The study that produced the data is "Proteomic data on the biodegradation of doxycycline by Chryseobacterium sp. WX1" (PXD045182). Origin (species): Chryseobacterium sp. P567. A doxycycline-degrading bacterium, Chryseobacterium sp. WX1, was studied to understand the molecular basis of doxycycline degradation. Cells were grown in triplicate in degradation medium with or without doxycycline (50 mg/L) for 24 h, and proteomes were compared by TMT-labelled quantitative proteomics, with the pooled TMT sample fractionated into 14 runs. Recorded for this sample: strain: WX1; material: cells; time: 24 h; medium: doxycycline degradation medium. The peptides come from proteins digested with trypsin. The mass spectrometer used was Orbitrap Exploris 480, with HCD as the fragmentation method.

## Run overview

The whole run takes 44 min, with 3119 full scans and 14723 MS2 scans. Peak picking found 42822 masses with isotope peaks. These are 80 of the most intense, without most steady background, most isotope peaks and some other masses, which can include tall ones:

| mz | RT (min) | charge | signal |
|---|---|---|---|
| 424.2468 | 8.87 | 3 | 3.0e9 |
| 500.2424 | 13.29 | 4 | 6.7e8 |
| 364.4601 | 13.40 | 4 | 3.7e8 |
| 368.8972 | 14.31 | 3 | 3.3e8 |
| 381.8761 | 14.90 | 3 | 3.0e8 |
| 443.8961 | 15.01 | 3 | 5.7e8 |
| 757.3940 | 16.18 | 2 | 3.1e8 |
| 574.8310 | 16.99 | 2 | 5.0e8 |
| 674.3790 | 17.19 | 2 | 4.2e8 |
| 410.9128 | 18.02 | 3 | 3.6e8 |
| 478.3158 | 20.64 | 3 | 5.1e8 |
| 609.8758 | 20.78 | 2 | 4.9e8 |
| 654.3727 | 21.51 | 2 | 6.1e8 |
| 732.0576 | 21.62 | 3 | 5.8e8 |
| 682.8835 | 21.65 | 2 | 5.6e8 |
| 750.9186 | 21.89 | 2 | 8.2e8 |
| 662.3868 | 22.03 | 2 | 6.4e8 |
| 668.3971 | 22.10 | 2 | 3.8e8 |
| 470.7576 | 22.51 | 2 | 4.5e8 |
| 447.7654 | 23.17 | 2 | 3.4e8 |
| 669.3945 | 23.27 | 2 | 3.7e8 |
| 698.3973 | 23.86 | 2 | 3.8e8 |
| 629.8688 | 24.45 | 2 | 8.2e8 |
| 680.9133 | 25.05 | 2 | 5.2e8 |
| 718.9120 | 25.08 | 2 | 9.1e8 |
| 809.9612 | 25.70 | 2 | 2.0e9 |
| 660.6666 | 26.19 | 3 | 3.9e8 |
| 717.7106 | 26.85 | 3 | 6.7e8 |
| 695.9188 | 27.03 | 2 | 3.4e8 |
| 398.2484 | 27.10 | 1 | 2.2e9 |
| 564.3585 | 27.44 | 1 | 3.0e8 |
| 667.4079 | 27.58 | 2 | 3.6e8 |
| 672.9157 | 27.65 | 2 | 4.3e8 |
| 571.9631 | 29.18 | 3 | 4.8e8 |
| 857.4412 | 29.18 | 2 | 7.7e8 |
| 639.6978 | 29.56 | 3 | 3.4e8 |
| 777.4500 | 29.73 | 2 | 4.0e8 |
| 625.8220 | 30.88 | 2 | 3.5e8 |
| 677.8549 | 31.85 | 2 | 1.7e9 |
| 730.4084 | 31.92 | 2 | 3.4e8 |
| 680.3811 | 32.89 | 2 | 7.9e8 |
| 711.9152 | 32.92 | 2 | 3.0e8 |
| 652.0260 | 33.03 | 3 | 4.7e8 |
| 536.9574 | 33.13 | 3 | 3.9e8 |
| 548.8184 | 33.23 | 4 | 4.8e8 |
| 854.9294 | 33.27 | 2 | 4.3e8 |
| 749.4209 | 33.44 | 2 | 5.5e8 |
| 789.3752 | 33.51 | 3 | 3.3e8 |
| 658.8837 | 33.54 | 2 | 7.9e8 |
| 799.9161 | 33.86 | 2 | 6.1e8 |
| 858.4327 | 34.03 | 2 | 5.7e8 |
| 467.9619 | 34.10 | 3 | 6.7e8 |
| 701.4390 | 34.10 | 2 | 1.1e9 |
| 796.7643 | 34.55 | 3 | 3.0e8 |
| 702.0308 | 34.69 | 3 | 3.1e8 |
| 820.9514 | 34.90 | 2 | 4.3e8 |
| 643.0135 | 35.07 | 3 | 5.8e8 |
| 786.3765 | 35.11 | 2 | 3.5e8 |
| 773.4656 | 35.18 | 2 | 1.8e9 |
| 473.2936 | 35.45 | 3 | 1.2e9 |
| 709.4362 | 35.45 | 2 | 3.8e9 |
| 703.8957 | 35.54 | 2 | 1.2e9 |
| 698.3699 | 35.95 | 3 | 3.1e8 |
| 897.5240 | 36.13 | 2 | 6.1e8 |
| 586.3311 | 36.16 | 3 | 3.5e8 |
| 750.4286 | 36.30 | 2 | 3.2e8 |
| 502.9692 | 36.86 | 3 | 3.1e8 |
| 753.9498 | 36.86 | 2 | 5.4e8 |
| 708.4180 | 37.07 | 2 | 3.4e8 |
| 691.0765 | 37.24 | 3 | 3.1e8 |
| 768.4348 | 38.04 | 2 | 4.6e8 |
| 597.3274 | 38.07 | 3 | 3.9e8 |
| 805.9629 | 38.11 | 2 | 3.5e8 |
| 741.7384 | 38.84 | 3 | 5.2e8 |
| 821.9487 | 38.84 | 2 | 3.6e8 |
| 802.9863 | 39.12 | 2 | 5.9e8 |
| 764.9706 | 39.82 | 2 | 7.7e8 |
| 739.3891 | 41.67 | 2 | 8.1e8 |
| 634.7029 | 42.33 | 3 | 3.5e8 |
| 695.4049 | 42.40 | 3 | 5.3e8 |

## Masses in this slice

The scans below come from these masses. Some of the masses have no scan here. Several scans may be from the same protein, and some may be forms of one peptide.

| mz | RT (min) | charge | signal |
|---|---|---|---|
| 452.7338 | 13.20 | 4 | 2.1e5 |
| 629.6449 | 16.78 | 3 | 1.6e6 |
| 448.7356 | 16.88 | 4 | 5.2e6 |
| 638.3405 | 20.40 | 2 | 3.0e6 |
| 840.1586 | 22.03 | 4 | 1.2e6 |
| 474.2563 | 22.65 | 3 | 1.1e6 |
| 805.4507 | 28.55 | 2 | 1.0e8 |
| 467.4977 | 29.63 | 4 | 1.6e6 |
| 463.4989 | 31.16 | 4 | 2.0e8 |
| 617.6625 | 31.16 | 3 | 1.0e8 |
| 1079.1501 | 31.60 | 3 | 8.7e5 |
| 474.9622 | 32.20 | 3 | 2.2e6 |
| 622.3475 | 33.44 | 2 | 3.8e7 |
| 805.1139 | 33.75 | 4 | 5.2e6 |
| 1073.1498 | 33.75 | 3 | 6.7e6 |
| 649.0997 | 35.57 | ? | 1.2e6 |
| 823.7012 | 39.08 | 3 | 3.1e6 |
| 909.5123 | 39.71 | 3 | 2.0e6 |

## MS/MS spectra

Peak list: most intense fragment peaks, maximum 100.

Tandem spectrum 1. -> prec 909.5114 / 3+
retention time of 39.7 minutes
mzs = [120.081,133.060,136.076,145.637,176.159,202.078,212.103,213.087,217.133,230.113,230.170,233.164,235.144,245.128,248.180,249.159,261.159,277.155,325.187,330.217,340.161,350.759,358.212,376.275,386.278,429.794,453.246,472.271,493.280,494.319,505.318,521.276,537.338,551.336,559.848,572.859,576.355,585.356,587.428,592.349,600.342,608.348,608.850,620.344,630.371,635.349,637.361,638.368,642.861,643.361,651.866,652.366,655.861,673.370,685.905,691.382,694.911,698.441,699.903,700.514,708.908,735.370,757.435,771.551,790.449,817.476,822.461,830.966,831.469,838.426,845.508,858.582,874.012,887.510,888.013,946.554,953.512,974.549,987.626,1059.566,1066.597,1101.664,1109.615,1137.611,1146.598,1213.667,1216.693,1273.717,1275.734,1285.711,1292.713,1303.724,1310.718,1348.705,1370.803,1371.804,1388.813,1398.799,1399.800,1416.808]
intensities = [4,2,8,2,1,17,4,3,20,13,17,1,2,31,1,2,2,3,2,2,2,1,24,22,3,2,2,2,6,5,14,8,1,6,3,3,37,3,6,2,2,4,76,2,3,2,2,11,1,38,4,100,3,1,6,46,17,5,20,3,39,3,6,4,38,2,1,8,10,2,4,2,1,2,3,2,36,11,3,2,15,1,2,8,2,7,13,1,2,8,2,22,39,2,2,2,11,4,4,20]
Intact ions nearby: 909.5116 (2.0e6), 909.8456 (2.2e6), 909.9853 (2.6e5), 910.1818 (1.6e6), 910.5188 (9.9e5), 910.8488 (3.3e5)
Fragment assignments:
652.366	b8++
608.850	b7++
691.382	y4
708.908	b9++
1310.718	y9
643.361	b8-H2O++
790.449	y5
576.355	y3
953.512	y6
245.128	int PF
358.212	int IPF
376.275	y1
1303.724	b8
217.133	int PF-CO
699.903	b9-H2O++
1416.808	b9
230.170	intact tag
1066.597	y7
505.318	y2
1216.693	b7
1388.813	a9
831.469	b11++ 13C
136.076	immonium Y
1285.711	b8-H2O
521.276	int PFLY
830.966	b11++
1213.667	y8
757.435	b10++
587.428	b1
551.336	b6++
494.319	b5++
771.551	b3
120.081	immonium F
1399.800	b9-H2O 13C
1398.799	b9-H2O
655.861	y9++
386.278	b3++
888.013	b12++ 13C
700.514	b2
987.626	b5
735.370	int PFLYVD
277.155	int LY
1275.734	a8
620.344	int PFLYV
249.159	int LY-CO
261.159	int FL
858.582	b4
887.510	b12++
429.794	b4++
1292.713	y9-H2O
600.342	b7-NH3++
822.461	b11-NH3++
673.370	y4-H2O
350.759	b2++
233.164	int FL-CO
1101.664	b6
Peptide candidates:
1) [TMT6plex]-K[TMT6plex]LASENDSIPFLYVDAEK[TMT6plex] (confidence 99%)

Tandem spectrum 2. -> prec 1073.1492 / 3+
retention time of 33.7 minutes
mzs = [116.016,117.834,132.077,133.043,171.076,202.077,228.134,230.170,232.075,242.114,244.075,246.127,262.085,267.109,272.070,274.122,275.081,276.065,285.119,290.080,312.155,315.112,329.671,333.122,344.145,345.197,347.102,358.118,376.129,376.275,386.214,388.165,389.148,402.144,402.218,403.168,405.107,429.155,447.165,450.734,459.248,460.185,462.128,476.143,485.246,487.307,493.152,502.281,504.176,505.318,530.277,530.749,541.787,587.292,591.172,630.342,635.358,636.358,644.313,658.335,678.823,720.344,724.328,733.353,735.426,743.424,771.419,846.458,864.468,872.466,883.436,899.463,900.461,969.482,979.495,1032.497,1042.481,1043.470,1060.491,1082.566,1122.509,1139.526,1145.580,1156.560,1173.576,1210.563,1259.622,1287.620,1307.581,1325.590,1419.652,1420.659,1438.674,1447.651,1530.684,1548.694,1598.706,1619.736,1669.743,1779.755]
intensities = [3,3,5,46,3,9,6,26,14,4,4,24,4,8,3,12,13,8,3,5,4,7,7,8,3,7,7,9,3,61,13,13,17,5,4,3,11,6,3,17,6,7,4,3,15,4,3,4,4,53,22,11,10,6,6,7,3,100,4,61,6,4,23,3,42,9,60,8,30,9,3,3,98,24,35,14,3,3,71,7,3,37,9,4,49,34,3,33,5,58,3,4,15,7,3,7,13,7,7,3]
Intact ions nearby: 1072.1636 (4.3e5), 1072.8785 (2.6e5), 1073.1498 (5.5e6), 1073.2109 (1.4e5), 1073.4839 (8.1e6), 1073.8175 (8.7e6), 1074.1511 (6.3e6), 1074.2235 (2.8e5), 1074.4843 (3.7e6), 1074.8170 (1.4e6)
Fragment assignments:
636.358	y3
900.461	b6
1060.491	b7
376.275	y1
658.335	b4
771.419	b5
1325.590	y9
505.318	y2
1173.576	b8
133.043	immonium C(cam)
735.426	y4
1139.526	y7
979.495	y6
1210.563	y8
1287.620	b9
864.468	y5
230.170	intact tag
246.127	int C[Carbamidomethyl]I-CO
530.277	b3
389.148	int C[Carbamidomethyl]ID
1438.674	y10
232.075	int AC[Carbamidomethyl]
1032.497	a7
275.081	int NC[Carbamidomethyl]
1598.706	y11
388.165	int C[Carbamidomethyl]IN
274.122	int C[Carbamidomethyl]I
405.107	int C[Carbamidomethyl]DE
872.466	a6
358.118	int NC[Carbamidomethyl]T-H2O
1145.580	a8
743.424	a5
846.458	y5-H2O
333.122	int C[Carbamidomethyl]TA
276.065	int C[Carbamidomethyl]D
1669.743	y12
1447.651	b10
1619.736	b12
630.342	a4
315.112	int C[Carbamidomethyl]TA-H2O
347.102	int DAC[Carbamidomethyl]
460.185	int AC[Carbamidomethyl]ID
1548.694	b11
345.197	b1
228.134	int IN
1307.581	y9-H2O
290.080	int EC[Carbamidomethyl]
262.085	int C[Carbamidomethyl]T
1420.659	y10-H2O
244.075	int C[Carbamidomethyl]T-H2O
502.281	a3
462.128	int DAC[Carbamidomethyl]D
504.176	int C[Carbamidomethyl]DEV
402.218	b2
487.307	y2-H2O
376.129	int NC[Carbamidomethyl]T
1042.481	b7-H2O
476.143	int AC[Carbamidomethyl]DE
493.152	int C[Carbamidomethyl]TAC[Carbamidomethyl]
1419.652	a10
883.436	b6-NH3
1043.470	b7-NH3
272.070	int EC[Carbamidomethyl]-H2O
447.165	int NC[Carbamidomethyl]TA
344.145	int DEV
1122.509	y7-NH3
1530.684	b11-H2O
1779.755	b13
1259.622	a9
Peptide candidates:
1) [TMT6plex]-DGQQLEC[Carbamidomethyl]INC[Carbamidomethyl]TAC[Carbamidomethyl]IDAC[Carbamidomethyl]DEVMEK[TMT6plex] (confidence 99%)

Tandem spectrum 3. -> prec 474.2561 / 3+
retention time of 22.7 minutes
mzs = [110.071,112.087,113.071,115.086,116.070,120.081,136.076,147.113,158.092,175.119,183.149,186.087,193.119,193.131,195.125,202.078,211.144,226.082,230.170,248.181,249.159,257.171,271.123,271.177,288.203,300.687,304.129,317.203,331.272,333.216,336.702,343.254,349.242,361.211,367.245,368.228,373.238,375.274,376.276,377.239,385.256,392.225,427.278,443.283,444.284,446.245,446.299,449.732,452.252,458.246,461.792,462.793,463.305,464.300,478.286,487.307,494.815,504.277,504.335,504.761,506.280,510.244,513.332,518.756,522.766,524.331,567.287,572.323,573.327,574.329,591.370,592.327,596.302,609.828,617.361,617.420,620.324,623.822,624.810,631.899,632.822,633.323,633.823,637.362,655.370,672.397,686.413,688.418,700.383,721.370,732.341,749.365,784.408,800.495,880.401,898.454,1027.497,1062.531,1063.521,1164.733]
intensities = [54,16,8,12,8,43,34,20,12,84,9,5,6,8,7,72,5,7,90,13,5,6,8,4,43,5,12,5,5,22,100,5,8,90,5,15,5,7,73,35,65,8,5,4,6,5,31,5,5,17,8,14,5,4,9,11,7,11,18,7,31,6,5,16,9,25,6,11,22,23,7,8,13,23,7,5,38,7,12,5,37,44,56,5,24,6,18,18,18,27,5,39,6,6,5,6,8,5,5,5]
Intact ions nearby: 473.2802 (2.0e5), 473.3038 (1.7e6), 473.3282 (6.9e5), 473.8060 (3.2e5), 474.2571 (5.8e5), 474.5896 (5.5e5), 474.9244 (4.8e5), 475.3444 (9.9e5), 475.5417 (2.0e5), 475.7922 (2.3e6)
Fragment assignments:
336.702	y5++
230.170	intact tag
175.119	y1
385.256	y3
288.203	y2
120.081	immonium F
749.365	b4
620.324	b3
377.239	b1
506.280	b2
721.370	a4
524.331	y4-NH3
655.370	y5-NH3
458.246	y7++
518.756	b6++
112.087	immonium R-NH3
368.228	y3-NH3
158.092	y1-NH3
478.286	a2
522.766	y8++
193.131	y3++
592.327	a3
1027.497	y8-NH3
349.242	a1
623.822	b8++
898.454	y7-NH3
567.287	b7++
784.408	y6-NH3
510.244	b6-NH3++
672.397	y5
880.401	b5
449.732	y7-NH3++
732.341	b4-NH3
367.245	y3-H2O
Peptide candidates:
1) [TMT6plex]-FENEMRPIR (confidence 99%)

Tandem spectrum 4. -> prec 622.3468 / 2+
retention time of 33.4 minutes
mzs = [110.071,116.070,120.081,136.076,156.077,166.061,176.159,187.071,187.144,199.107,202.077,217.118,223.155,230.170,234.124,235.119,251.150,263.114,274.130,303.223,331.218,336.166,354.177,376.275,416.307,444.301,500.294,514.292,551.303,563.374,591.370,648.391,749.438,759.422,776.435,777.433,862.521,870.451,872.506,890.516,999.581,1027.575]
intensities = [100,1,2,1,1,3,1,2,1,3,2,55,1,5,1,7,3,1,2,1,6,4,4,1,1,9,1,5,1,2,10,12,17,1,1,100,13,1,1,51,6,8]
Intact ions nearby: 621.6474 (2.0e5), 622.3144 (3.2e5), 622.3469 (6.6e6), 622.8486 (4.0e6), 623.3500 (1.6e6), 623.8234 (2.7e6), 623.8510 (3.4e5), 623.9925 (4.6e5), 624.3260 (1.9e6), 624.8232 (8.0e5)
Fragment assignments:
110.071	immonium H
777.433	b5
217.118	y2
890.516	b6
749.438	a5
862.521	a6
648.391	b4
591.370	b3
444.301	b2
1027.575	b7
235.119	int HP
999.581	a7
331.218	b1
230.170	intact tag
514.292	b7++
336.166	y3-H2O
354.177	y3
251.150	int IH
199.107	y2-H2O
187.071	int GE
120.081	immonium F
563.374	a3
223.155	int IH-CO
416.307	a2
872.506	b6-H2O
303.223	a1
759.422	b5-H2O
Peptide candidates:
1) [TMT6plex]-TLFGEIHPT (confidence 80%)
2) [TMT6plex]-TLFGELHPT (confidence 20%)
Leucine and isoleucine cannot be told apart here.

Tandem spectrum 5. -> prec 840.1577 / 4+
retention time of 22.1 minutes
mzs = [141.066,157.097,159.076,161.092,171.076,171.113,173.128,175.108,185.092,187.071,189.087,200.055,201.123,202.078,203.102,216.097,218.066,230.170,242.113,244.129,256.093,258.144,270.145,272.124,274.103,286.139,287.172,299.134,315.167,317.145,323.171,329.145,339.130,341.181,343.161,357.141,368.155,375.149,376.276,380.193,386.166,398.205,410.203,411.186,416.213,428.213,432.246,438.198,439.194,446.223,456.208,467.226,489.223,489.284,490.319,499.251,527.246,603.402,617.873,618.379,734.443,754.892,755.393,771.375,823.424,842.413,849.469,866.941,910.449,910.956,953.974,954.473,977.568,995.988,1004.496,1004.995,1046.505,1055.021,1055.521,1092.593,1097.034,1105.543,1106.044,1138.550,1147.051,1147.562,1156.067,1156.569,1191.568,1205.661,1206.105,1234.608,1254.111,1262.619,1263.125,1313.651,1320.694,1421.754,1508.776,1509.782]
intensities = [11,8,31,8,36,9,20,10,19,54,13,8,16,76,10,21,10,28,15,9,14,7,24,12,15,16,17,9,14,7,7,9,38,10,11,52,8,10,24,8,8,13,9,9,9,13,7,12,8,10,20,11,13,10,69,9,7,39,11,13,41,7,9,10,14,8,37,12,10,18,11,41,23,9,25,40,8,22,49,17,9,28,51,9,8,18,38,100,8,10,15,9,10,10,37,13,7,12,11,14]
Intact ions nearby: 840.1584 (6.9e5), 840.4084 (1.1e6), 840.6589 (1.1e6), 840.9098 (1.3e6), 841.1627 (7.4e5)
Fragment assignments: no assignments
Peptide candidates: unknown

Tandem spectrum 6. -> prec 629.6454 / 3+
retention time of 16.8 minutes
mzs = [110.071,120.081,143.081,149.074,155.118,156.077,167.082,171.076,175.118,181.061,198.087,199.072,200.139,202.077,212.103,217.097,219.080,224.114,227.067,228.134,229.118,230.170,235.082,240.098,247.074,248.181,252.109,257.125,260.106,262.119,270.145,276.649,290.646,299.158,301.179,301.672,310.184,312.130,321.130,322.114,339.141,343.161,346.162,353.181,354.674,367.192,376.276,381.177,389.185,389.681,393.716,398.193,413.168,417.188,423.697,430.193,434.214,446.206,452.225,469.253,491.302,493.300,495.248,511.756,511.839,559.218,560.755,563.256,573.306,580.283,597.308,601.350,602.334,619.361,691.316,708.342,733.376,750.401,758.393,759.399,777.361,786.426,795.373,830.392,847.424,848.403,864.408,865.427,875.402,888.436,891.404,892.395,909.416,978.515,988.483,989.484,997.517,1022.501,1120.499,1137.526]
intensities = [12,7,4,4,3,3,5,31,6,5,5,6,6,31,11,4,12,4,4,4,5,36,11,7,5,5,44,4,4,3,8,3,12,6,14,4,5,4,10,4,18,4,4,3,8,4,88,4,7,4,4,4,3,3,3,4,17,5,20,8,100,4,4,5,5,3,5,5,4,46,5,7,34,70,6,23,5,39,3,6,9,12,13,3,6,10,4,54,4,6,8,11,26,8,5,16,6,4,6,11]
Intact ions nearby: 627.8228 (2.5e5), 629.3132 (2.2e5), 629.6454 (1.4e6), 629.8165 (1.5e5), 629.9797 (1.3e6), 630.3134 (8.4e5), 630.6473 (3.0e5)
Fragment assignments:
491.302	y2
376.276	y1
619.361	y3
865.427	y5
580.283	b5
252.109	b2
750.401	y4
230.170	intact tag
602.334	y3-NH3
909.416	b8
708.342	b6
452.225	b4
339.141	b3
434.214	b4-H2O
301.179	y3-H2O++
795.373	b7
110.071	immonium H
290.646	b5++
219.080	int DM-CO
892.395	b8-NH3
1137.526	b10
235.082	b2-NH3
321.130	b3-H2O
848.403	y5-NH3
777.361	b7-H2O
891.404	b8-H2O
354.674	b6++
978.515	y6
389.185	b7-H2O++
601.350	y3-H2O
200.139	int NI-CO
691.316	b6-NH3
1120.499	b10-NH3
847.424	y5-H2O
511.756	b9++
310.184	y3++
229.118	int ID
247.074	int DM
563.256	b5-NH3
446.206	b8-H2O++
733.376	y4-NH3
560.755	b10-NH3++
228.134	int NI
224.114	a2
301.672	y3-NH3++
322.114	b3-NH3
430.193	int SNID
398.193	b7++
260.106	int MQ
1022.501	b9
257.125	int QQ
346.162	b6-NH3++
367.192	y4-NH3++
389.681	b7-NH3++
343.161	int NID
Peptide candidates:
1) NHSLQQSNIDMQDK[TMT6plex] (confidence 99%)

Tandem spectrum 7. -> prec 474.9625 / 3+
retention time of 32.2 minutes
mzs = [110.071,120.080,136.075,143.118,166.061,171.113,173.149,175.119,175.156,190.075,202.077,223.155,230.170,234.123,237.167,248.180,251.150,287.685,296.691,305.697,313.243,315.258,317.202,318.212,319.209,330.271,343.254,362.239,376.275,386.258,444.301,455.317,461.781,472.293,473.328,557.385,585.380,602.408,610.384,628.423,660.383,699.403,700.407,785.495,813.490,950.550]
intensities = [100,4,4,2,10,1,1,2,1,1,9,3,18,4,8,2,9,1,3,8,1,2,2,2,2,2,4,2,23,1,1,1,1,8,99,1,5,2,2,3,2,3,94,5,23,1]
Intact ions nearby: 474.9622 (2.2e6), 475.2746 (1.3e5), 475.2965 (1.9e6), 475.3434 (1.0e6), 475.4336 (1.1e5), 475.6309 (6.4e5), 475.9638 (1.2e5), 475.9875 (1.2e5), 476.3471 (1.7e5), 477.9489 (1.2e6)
Fragment assignments:
110.071	immonium H
473.328	y2
700.407	b4
813.490	b5
376.275	y1
230.170	intact tag
251.150	int IH
472.293	b2
237.167	y2++
305.697	y3++
585.380	b3
785.495	a5
343.254	b1
223.155	int IH-CO
610.384	y3
315.258	a1
362.239	y4++
950.550	b6
557.385	a3
444.301	a2
455.317	y2-H2O
Peptide candidates:
1) [TMT6plex]-LELDIHPK[TMT6plex] (confidence 99%)

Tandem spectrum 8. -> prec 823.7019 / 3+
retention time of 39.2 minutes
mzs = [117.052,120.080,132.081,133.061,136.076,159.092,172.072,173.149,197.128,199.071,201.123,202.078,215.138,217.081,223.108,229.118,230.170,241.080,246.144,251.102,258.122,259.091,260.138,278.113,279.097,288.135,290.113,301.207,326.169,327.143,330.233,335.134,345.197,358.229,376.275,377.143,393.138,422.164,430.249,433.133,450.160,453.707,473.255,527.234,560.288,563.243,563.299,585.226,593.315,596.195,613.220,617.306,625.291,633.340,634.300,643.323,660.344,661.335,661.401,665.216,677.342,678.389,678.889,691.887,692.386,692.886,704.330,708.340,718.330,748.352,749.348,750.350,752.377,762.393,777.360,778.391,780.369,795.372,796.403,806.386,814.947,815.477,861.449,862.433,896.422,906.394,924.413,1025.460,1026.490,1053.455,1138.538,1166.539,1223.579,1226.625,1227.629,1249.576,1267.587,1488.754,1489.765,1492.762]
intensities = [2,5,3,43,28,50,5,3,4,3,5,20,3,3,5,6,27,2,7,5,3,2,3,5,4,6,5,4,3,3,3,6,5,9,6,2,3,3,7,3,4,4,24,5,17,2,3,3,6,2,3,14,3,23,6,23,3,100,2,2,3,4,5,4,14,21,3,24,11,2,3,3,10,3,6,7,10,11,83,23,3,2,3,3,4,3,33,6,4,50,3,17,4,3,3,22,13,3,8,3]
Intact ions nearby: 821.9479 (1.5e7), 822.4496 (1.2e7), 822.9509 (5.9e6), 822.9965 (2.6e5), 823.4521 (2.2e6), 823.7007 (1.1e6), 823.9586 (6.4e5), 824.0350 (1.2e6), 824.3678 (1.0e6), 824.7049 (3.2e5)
Fragment assignments:
1053.455	b7
159.092	immonium W
133.061	y1
924.413	b6
136.076	immonium Y
230.170	intact tag
708.340	b4
1249.576	b9-H2O
1166.539	b8
1267.587	b9
795.372	b5
430.249	b2
246.144	y2
777.360	b5-H2O
229.118	y2-NH3
335.134	int YGN
1025.460	a7
593.315	b3
896.422	a6
301.207	b1
450.160	int GNYD
393.138	int NYD
422.164	int SYGN
1138.538	a8
Peptide candidates:
1) [TMT6plex]-AEYDSEELTWASYGNYDLN (confidence 99%)

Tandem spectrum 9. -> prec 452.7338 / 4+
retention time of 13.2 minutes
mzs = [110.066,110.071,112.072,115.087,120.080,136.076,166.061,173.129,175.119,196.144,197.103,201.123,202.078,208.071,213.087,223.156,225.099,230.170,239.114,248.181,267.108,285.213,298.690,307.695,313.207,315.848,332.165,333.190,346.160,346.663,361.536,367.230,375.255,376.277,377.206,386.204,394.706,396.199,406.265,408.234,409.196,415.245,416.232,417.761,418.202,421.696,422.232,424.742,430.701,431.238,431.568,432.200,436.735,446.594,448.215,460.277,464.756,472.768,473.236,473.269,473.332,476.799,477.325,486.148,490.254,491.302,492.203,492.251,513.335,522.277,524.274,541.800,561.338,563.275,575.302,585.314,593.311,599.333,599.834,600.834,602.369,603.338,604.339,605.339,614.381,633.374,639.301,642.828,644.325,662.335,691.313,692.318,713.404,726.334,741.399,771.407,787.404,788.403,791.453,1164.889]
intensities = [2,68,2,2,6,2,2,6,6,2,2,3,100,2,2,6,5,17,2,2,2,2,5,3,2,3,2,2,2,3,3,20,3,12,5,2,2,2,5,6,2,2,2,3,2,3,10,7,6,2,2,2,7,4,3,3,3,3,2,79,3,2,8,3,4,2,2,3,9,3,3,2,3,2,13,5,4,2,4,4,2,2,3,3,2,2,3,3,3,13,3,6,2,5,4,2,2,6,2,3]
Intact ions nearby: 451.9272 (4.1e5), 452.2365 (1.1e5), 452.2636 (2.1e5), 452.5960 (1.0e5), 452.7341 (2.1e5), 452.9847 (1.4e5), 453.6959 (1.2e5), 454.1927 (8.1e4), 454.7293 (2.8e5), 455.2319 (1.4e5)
Fragment assignments:
473.269	y6++
110.071	immonium H
367.230	y4++
230.170	intact tag
575.302	b3-CH4SO
662.335	b4-CH4SO
424.742	y5++
436.735	prec-CH4SO++++
120.080	immonium F
175.119	y1
726.334	b4
377.206	b1
585.314	y8++
642.828	y9++
315.848	y6+++
639.301	b3
460.277	b2-CH4SO
524.274	b2
361.536	y7+++
464.756	y6-NH3++
416.232	y5-NH3++
541.800	y7++
432.200	b5++
Peptide candidates:
1) [TMT6plex]-M[Oxidation]FN[Deamidated]SHPDSNK[TMT6plex]R (confidence 99%)

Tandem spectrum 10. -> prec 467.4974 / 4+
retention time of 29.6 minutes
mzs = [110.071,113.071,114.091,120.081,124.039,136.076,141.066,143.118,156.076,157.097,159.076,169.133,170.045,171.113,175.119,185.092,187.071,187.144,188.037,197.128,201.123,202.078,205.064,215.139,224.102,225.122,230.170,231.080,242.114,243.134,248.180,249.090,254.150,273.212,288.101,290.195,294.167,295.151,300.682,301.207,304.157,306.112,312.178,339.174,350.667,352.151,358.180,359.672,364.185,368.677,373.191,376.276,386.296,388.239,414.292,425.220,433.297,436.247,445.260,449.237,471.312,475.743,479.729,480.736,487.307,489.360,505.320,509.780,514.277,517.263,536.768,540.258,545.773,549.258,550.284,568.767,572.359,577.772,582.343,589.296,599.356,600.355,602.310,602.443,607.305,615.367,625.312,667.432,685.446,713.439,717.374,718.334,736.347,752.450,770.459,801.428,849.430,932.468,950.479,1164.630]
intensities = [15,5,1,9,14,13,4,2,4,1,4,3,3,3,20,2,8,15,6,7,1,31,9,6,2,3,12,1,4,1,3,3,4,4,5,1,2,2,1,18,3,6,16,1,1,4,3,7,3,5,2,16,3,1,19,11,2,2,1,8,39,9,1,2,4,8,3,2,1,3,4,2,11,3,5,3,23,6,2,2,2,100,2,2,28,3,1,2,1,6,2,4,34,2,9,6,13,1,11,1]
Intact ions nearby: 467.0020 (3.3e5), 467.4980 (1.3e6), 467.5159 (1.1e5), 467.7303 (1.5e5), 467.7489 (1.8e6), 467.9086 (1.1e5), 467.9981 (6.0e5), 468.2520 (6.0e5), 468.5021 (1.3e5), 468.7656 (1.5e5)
Fragment assignments:
600.355	b4
471.312	b3
736.347	y6
607.305	y5
572.359	a4
175.119	y1
414.292	b2
301.207	b1
312.178	y2
187.144	int TL-CO
110.071	immonium H
849.430	y7
230.170	intact tag
545.773	y10-CH4SO++
950.479	y8
425.220	y7++
205.064	int GM[Oxidation]
475.743	y8++
770.459	b6
449.237	y3
187.071	int GE
359.672	y6-H2O++
197.128	int TL-H2O
306.112	int GM[Oxidation]T
215.139	int TL
577.772	y10++
713.439	b5
368.677	y6++
550.284	y4
288.101	int GM[Oxidation]T-H2O
718.334	y6-H2O
141.066	int GT-H2O
273.212	a1
159.076	int GT
386.296	a2
568.767	y10-H2O++
225.122	y3++
549.258	y9++
304.157	y5++
171.113	int LG
249.090	int M[Oxidation]T
517.263	y9-CH4SO++
582.343	b4-H2O
143.118	int LG-CO
752.450	b6-H2O
294.167	y2-H2O
295.151	y2-NH3
589.296	y5-H2O
540.258	y9-H2O++
243.134	int EL
932.468	y8-H2O
231.080	int M[Oxidation]T-H2O
685.446	a5
625.312	y11-H2O++
Peptide candidates:
1) [TMT6plex]-ALGELGM[Oxidation]TLEGTHHR (confidence 99%)

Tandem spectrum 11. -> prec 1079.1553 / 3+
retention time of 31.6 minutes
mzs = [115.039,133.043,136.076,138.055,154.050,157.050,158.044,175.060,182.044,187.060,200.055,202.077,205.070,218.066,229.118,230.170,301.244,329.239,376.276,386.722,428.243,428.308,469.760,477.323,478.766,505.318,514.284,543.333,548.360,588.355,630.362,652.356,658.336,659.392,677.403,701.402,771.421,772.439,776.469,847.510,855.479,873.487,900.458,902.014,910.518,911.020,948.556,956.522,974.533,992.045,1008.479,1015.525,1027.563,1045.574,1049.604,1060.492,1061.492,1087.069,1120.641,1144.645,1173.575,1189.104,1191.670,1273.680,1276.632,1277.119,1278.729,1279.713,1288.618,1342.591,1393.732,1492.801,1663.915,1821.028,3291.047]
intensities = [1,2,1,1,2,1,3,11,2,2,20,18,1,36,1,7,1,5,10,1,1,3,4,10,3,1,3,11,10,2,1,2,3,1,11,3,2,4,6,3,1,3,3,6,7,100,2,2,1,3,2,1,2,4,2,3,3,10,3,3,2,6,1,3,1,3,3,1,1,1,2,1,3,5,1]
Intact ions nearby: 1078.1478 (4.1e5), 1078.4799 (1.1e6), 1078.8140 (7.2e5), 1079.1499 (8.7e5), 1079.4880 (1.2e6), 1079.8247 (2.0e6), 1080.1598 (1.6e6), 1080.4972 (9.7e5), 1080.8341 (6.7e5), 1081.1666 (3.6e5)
Fragment assignments:
376.276	y1
230.170	intact tag
900.458	b6
658.336	b4
1061.492	b7 13C
1060.492	b7
133.043	immonium C(cam)
652.356	y3
771.421	b5
1173.575	b8
588.355	y3-CH4SO
505.318	y2
Peptide candidates:
1) [TMT6plex]-DGQQLEC[Carbamidomethyl]INC[Carbamidomethyl]TAC[Carbamidomethyl]IDAC[Carbamidomethyl]DEVM[Oxidation]EK[TMT6plex] picked at isotope +2 (confidence 70%)
2) [TMT6plex]-DGQQLEC[Carbamidomethyl]IN[Deamidated]C[Carbamidomethyl]TAC[Carbamidomethyl]IDAC[Carbamidomethyl]DEVM[Oxidation]EK[TMT6plex] picked at isotope +1 (confidence 15%)
3) none of these (confidence 15%)
Either deamidation, or the instrument picked a heavier isotope.

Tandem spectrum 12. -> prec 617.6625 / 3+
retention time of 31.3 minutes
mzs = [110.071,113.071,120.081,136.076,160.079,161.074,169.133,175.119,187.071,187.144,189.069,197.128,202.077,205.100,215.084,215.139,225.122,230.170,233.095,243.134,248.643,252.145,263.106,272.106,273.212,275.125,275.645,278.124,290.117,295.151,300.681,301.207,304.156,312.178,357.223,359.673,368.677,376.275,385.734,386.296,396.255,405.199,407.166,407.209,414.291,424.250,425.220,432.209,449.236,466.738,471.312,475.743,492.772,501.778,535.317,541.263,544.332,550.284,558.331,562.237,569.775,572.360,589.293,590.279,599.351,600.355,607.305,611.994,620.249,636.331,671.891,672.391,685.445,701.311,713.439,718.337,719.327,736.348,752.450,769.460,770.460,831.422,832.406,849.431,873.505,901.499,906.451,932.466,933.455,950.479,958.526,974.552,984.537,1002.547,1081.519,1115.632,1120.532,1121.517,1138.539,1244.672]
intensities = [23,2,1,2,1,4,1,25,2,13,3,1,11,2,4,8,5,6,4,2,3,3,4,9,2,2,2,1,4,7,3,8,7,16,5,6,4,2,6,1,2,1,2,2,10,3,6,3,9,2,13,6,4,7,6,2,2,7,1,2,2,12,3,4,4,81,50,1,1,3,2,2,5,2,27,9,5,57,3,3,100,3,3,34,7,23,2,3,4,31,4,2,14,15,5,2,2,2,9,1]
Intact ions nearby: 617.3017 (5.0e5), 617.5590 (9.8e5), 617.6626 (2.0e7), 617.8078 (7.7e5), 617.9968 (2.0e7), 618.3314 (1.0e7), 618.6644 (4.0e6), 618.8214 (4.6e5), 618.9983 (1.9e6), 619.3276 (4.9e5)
Compared with scan 10, the neutral mass is about 15.99 Da lighter. Shared peaks include scan 10's y5, y5++, y6, y6++, y7, y7++, y8 and y8++. Moved by the same mass, divided by the ion's charge: scan 10's y9++ to 541.263, y10++ to 569.775.
Fragment assignments:
770.460	b6
600.355	b4
736.348	y6
607.305	y5
849.431	y7
950.479	y8
713.439	b5
175.119	y1
901.499	b7
110.071	immonium H
312.178	y2
1002.547	b8
984.537	b8-H2O
471.312	b3
187.144	int TL-CO
572.360	a4
414.291	b2
272.106	int GMT-H2O
449.236	y3
718.337	y6-H2O
1138.539	y10
301.207	b1
215.139	int TL
304.156	y5++
873.505	a7
295.151	y2-NH3
550.284	y4
359.673	y6-H2O++
230.170	intact tag
425.220	y7++
475.743	y8++
225.122	y3++
685.445	a5
1081.519	y9
719.327	y6-NH3
233.095	int MT
215.084	int MT-H2O
290.117	int GMT
368.677	y6++
590.279	y5-NH3
933.455	y8-NH3
161.074	int GM-CO
932.466	y8-H2O
752.450	b6-H2O
832.406	y7-NH3
432.209	y3-NH3
189.069	int GM
831.422	y7-H2O
589.293	y5-H2O
974.552	a8
205.100	int MT-CO
1120.532	y10-H2O
569.775	y10++
187.071	int GE
273.212	a1
1121.517	y10-NH3
275.645	y4++
1115.632	b9
275.125	int HH
243.134	int EL
466.738	y8-H2O++
541.263	y9++
1244.672	b10
197.128	int TL-H2O
386.296	a2
Peptide candidates:
1) [TMT6plex]-ALGELGMTLEGTHHR (confidence 99%)

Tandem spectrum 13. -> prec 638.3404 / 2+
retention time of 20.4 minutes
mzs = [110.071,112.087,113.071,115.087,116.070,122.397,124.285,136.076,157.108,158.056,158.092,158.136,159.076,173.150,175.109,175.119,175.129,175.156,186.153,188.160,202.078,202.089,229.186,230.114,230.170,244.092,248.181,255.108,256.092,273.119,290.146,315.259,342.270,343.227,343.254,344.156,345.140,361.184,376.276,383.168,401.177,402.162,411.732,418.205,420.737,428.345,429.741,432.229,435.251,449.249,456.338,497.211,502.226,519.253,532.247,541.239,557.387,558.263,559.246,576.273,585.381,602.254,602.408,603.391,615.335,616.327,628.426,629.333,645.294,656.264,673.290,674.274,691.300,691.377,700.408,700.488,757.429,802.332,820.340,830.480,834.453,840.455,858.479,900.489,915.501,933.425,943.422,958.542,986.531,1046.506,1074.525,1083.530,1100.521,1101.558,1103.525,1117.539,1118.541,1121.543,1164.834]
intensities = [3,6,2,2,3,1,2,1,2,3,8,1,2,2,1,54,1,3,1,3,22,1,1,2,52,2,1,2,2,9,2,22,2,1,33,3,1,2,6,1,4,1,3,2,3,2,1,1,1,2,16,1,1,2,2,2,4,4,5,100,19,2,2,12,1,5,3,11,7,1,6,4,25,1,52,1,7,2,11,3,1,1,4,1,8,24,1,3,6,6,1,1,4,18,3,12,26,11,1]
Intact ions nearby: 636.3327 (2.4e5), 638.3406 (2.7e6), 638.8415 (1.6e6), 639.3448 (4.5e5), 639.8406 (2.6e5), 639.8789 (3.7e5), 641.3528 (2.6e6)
Fragment assignments:
576.273	y6
175.119	y1
230.170	intact tag
700.408	b4
343.254	b1
691.300	y7
933.425	y9
315.259	a1
585.381	b3
1101.558	b9
456.338	b2
820.340	y8
629.333	prec-H2O++
273.119	y2-NH3
915.501	b7
158.092	y1-NH3
757.429	b5
986.531	b8
673.290	y7-H2O
112.087	immonium R-NH3
559.246	y6-NH3
557.387	a3
858.479	b6
674.274	y7-NH3
558.263	y6-H2O
401.177	y4-NH3
344.156	y3-NH3
958.542	a8
830.480	a6
428.345	a2
290.146	y2
418.205	y4
157.108	y1-H2O
519.253	y5
802.332	y8-H2O
159.076	int GT
230.114	int TGA
244.092	int GAD
361.184	y3
502.226	y5-NH3
402.162	y8-NH3++
345.140	int TGAD
Peptide candidates:
1) [TMT6plex]-ILEN[Deamidated]GTGADR (confidence 50%)
2) [TMT6plex]-IIEN[Deamidated]GTGADR (confidence 50%)
Leucine and isoleucine cannot be told apart here.

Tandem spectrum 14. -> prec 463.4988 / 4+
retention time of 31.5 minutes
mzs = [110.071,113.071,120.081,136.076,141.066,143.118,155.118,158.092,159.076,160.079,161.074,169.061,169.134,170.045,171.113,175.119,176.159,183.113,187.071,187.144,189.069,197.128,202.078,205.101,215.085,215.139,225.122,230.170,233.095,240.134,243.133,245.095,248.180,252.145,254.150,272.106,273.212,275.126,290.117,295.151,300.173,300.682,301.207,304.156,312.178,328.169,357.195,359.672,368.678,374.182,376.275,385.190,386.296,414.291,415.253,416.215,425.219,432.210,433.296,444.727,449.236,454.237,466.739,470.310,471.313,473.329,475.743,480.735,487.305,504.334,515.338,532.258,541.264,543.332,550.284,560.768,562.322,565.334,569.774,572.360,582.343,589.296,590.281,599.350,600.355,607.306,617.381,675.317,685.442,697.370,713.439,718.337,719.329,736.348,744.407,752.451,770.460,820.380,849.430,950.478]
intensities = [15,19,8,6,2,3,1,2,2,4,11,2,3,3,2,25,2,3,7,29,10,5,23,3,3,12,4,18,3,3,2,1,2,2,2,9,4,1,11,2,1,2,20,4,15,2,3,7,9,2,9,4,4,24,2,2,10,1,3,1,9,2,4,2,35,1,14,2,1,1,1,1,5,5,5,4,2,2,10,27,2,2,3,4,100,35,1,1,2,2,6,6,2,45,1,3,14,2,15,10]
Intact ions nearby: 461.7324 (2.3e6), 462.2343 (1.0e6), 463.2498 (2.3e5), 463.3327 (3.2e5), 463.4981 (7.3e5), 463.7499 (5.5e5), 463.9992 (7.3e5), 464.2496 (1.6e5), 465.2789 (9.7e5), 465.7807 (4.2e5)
Same neutral mass as scan 12, in a different charge state and at about the same time. Shared peaks include scan 12's y6, y6++, y7, y7++, y8, y8++, y9++ and y10++.
Fragment assignments:
600.355	b4
736.348	y6
607.306	y5
471.313	b3
187.144	int TL-CO
572.360	a4
175.119	y1
414.291	b2
301.207	b1
230.170	intact tag
849.430	y7
110.071	immonium H
312.178	y2
475.743	y8++
770.460	b6
215.139	int TL
161.074	int GM-CO
290.117	int GMT
425.219	y7++
569.774	y10++
189.069	int GM
950.478	y8
272.106	int GMT-H2O
449.236	y3
368.678	y6++
187.071	int GE
359.672	y6-H2O++
718.337	y6-H2O
713.439	b5
550.284	y4
197.128	int TL-H2O
541.264	y9++
273.212	a1
304.156	y5++
386.296	a2
560.768	y10-H2O++
466.739	y8-H2O++
225.122	y3++
233.095	int MT
205.101	int MT-CO
752.451	b6-H2O
590.281	y5-NH3
215.085	int MT-H2O
143.118	int LG-CO
295.151	y2-NH3
582.343	b4-H2O
243.133	int EL
171.113	int LG
159.076	int GT
589.296	y5-H2O
158.092	y1-NH3
141.066	int GT-H2O
169.061	int GE-H2O
416.215	y7-H2O++
685.442	a5
532.258	y9-H2O++
432.210	y3-NH3
275.126	int HH
Peptide candidates:
1) [TMT6plex]-ALGELGMTLEGTHHR (confidence 99%)

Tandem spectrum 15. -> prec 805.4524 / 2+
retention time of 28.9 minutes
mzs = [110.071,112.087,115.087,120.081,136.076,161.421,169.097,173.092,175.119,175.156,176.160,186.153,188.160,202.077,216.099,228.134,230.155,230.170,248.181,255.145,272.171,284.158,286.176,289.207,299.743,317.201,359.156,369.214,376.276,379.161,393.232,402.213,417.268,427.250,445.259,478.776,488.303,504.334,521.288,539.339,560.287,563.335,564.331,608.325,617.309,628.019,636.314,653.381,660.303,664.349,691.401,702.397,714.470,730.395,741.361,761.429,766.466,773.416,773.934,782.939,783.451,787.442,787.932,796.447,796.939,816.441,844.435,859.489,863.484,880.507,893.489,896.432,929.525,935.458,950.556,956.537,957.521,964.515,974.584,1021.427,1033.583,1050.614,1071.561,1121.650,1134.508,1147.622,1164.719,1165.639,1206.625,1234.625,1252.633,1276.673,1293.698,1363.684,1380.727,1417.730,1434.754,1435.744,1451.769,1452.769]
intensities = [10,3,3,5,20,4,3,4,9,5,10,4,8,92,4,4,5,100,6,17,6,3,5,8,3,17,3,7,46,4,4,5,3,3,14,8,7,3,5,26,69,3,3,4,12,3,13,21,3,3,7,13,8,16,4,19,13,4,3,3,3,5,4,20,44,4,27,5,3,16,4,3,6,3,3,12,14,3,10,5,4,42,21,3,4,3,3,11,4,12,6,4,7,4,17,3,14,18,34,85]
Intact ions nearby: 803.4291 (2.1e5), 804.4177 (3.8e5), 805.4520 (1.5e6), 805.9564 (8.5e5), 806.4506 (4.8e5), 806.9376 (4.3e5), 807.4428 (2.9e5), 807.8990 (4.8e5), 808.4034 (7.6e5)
Fragment assignments:
230.170	intact tag
560.287	b3
376.276	y1
796.939	prec-NH3++
1050.614	y7
844.435	b6
539.339	y2
653.381	y3
1071.561	b8
796.447	prec-H2O++
136.076	immonium Y
317.201	b1
730.395	b5
880.507	y5
445.259	b2
957.521	b7
766.466	y4
702.397	a5
617.309	b4
1234.625	b9
1165.639	y8
289.207	a1
1293.698	y9
929.525	a7
1206.625	a9
228.134	int LN
1276.673	y9-NH3
816.441	a6
1033.583	y7-NH3
1147.622	y8-H2O
417.268	a2
863.484	y5-NH3
427.250	b2-H2O
Peptide candidates:
1) [TMT6plex]-SQDGLNLNYK[TMT6plex] (confidence 99%)

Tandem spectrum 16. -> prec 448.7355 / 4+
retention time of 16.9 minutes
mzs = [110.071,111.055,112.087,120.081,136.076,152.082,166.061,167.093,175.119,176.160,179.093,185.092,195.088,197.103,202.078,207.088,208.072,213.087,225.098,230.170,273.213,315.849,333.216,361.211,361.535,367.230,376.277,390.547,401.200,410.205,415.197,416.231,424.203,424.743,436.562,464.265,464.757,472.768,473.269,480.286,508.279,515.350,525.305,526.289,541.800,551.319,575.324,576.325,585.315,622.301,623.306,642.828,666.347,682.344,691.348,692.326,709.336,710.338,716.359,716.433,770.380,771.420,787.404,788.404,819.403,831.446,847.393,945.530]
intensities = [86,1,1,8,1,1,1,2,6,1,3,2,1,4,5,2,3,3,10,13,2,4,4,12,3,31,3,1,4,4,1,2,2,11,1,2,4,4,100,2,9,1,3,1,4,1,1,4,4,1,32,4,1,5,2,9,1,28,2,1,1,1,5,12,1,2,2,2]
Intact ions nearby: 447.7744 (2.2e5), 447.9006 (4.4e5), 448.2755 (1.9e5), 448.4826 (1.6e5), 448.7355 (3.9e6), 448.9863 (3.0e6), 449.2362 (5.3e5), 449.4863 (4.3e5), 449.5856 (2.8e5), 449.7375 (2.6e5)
Against scan 9, the neutral mass is about 15.99 Da lighter. Shared peaks include that scan's y4++, y5++, y6++, y6+++, y7++, y7+++, y8++ and y9++. Moved by the same mass, divided by the ion's charge: that scan's b1 to 361.211, b2 to 508.279, b3 to 623.306, b4 to 710.338, b5++ to 424.203.
Fragment assignments:
473.269	y6++
110.071	immonium H
623.306	b3
367.230	y4++
710.338	b4
230.170	intact tag
361.211	b1
424.743	y5++
225.098	int SH
508.279	b2
692.326	b4-H2O
120.081	immonium F
175.119	y1
682.344	a4
197.103	int SH-CO
464.757	y6-NH3++
315.849	y6+++
585.315	y8++
333.216	a1
642.828	y9++
541.800	y7++
361.535	y7+++
213.087	int PD
464.265	y6-H2O++
945.530	y6
185.092	int PD-CO
847.393	b5
831.446	y5-NH3
716.359	y10++
480.286	a2
424.203	b5++
416.231	y5-NH3++
207.088	int SH-H2O
390.547	y8+++
771.420	int PDSNK[TMT6plex]
819.403	a5
415.197	b5-H2O++
112.087	immonium R-NH3
515.350	y2-NH3
Peptide candidates:
1) [TMT6plex]-MFN[Deamidated]SHPDSNK[TMT6plex]R (confidence 99%)

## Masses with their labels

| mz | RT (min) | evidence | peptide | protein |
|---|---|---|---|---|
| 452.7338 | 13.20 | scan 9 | [TMT6plex]-M[Oxidation]FN[Deamidated]SHPDSNK[TMT6plex]R | Peptidase (A0A411DNG6) |
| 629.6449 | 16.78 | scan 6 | NHSLQQSNIDMQDK[TMT6plex] | histidine kinase (A0A411DHV0) |
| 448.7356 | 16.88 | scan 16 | [TMT6plex]-MFN[Deamidated]SHPDSNK[TMT6plex]R | Peptidase (A0A411DNG6) |
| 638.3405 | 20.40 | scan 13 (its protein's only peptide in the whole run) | [TMT6plex]-ILEN[Deamidated]GTGADR (I or L uncertain) | Putative glutamate--cysteine ligase 2 (A0A411DKZ7) (rests on one peptide) |
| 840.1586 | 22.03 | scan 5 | unassigned | - |
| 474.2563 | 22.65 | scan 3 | [TMT6plex]-FENEMRPIR | histidine kinase (A0A411DHV0) |
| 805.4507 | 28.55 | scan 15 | [TMT6plex]-SQDGLNLNYK[TMT6plex] | Peptidase (A0A411DNG6) |
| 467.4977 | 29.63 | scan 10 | [TMT6plex]-ALGELGM[Oxidation]TLEGTHHR | Exonuclease domain-containing protein (A0A411DPT4) |
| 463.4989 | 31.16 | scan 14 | [TMT6plex]-ALGELGMTLEGTHHR | Exonuclease domain-containing protein (A0A411DPT4) |
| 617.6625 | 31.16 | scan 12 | [TMT6plex]-ALGELGMTLEGTHHR | Exonuclease domain-containing protein (A0A411DPT4) |
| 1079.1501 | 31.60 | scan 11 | [TMT6plex]-DGQQLEC[Carbamidomethyl]INC[Carbamidomethyl]TAC[Carbamidomethyl]IDAC[Carbamidomethyl]DEVM[Oxidation]EK[TMT6plex] picked at isotope +2 (uncertain) | ccoG |
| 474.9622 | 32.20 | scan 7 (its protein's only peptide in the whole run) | [TMT6plex]-LELDIHPK[TMT6plex] | Dihydrodipicolinate synthase family protein (A0A411DL42) (rests on one peptide) |
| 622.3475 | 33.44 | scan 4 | [TMT6plex]-TLFGEIHPT (I or L uncertain) | Exonuclease domain-containing protein (A0A411DPT4) |
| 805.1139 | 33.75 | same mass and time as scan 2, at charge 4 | [TMT6plex]-DGQQLEC[Carbamidomethyl]INC[Carbamidomethyl]TAC[Carbamidomethyl]IDAC[Carbamidomethyl]DEVMEK[TMT6plex] | ccoG |
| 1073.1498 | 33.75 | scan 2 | [TMT6plex]-DGQQLEC[Carbamidomethyl]INC[Carbamidomethyl]TAC[Carbamidomethyl]IDAC[Carbamidomethyl]DEVMEK[TMT6plex] | ccoG |
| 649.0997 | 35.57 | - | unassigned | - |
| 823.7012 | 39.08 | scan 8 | [TMT6plex]-AEYDSEELTWASYGNYDLN | Exonuclease domain-containing protein (A0A411DPT4) |
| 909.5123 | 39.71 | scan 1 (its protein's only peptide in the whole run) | [TMT6plex]-K[TMT6plex]LASENDSIPFLYVDAEK[TMT6plex] | Thioredoxin (A0A411DT56) (rests on one peptide) |

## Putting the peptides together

- Scans 3 and 6: 2 peptides of histidine kinase (EU348_01795, A0A411DHV0, Chryseobacterium indologenes). These scans cover residues 40-53 and 225-233 of its 484 residues.
- Scans 4, 8, 10, 12 and 14: 3 peptides of Exonuclease domain-containing protein (EU348_14600, A0A411DPT4, Chryseobacterium indologenes). These scans cover residues 90-108, 132-140 and 150-164 of its 183 residues.
- Scans 9, 15 and 16: 2 peptides of Peptidase (EU348_12010, A0A411DNG6, Chryseobacterium indologenes). These scans cover residues 82-91 and 231-241 of its 270 residues.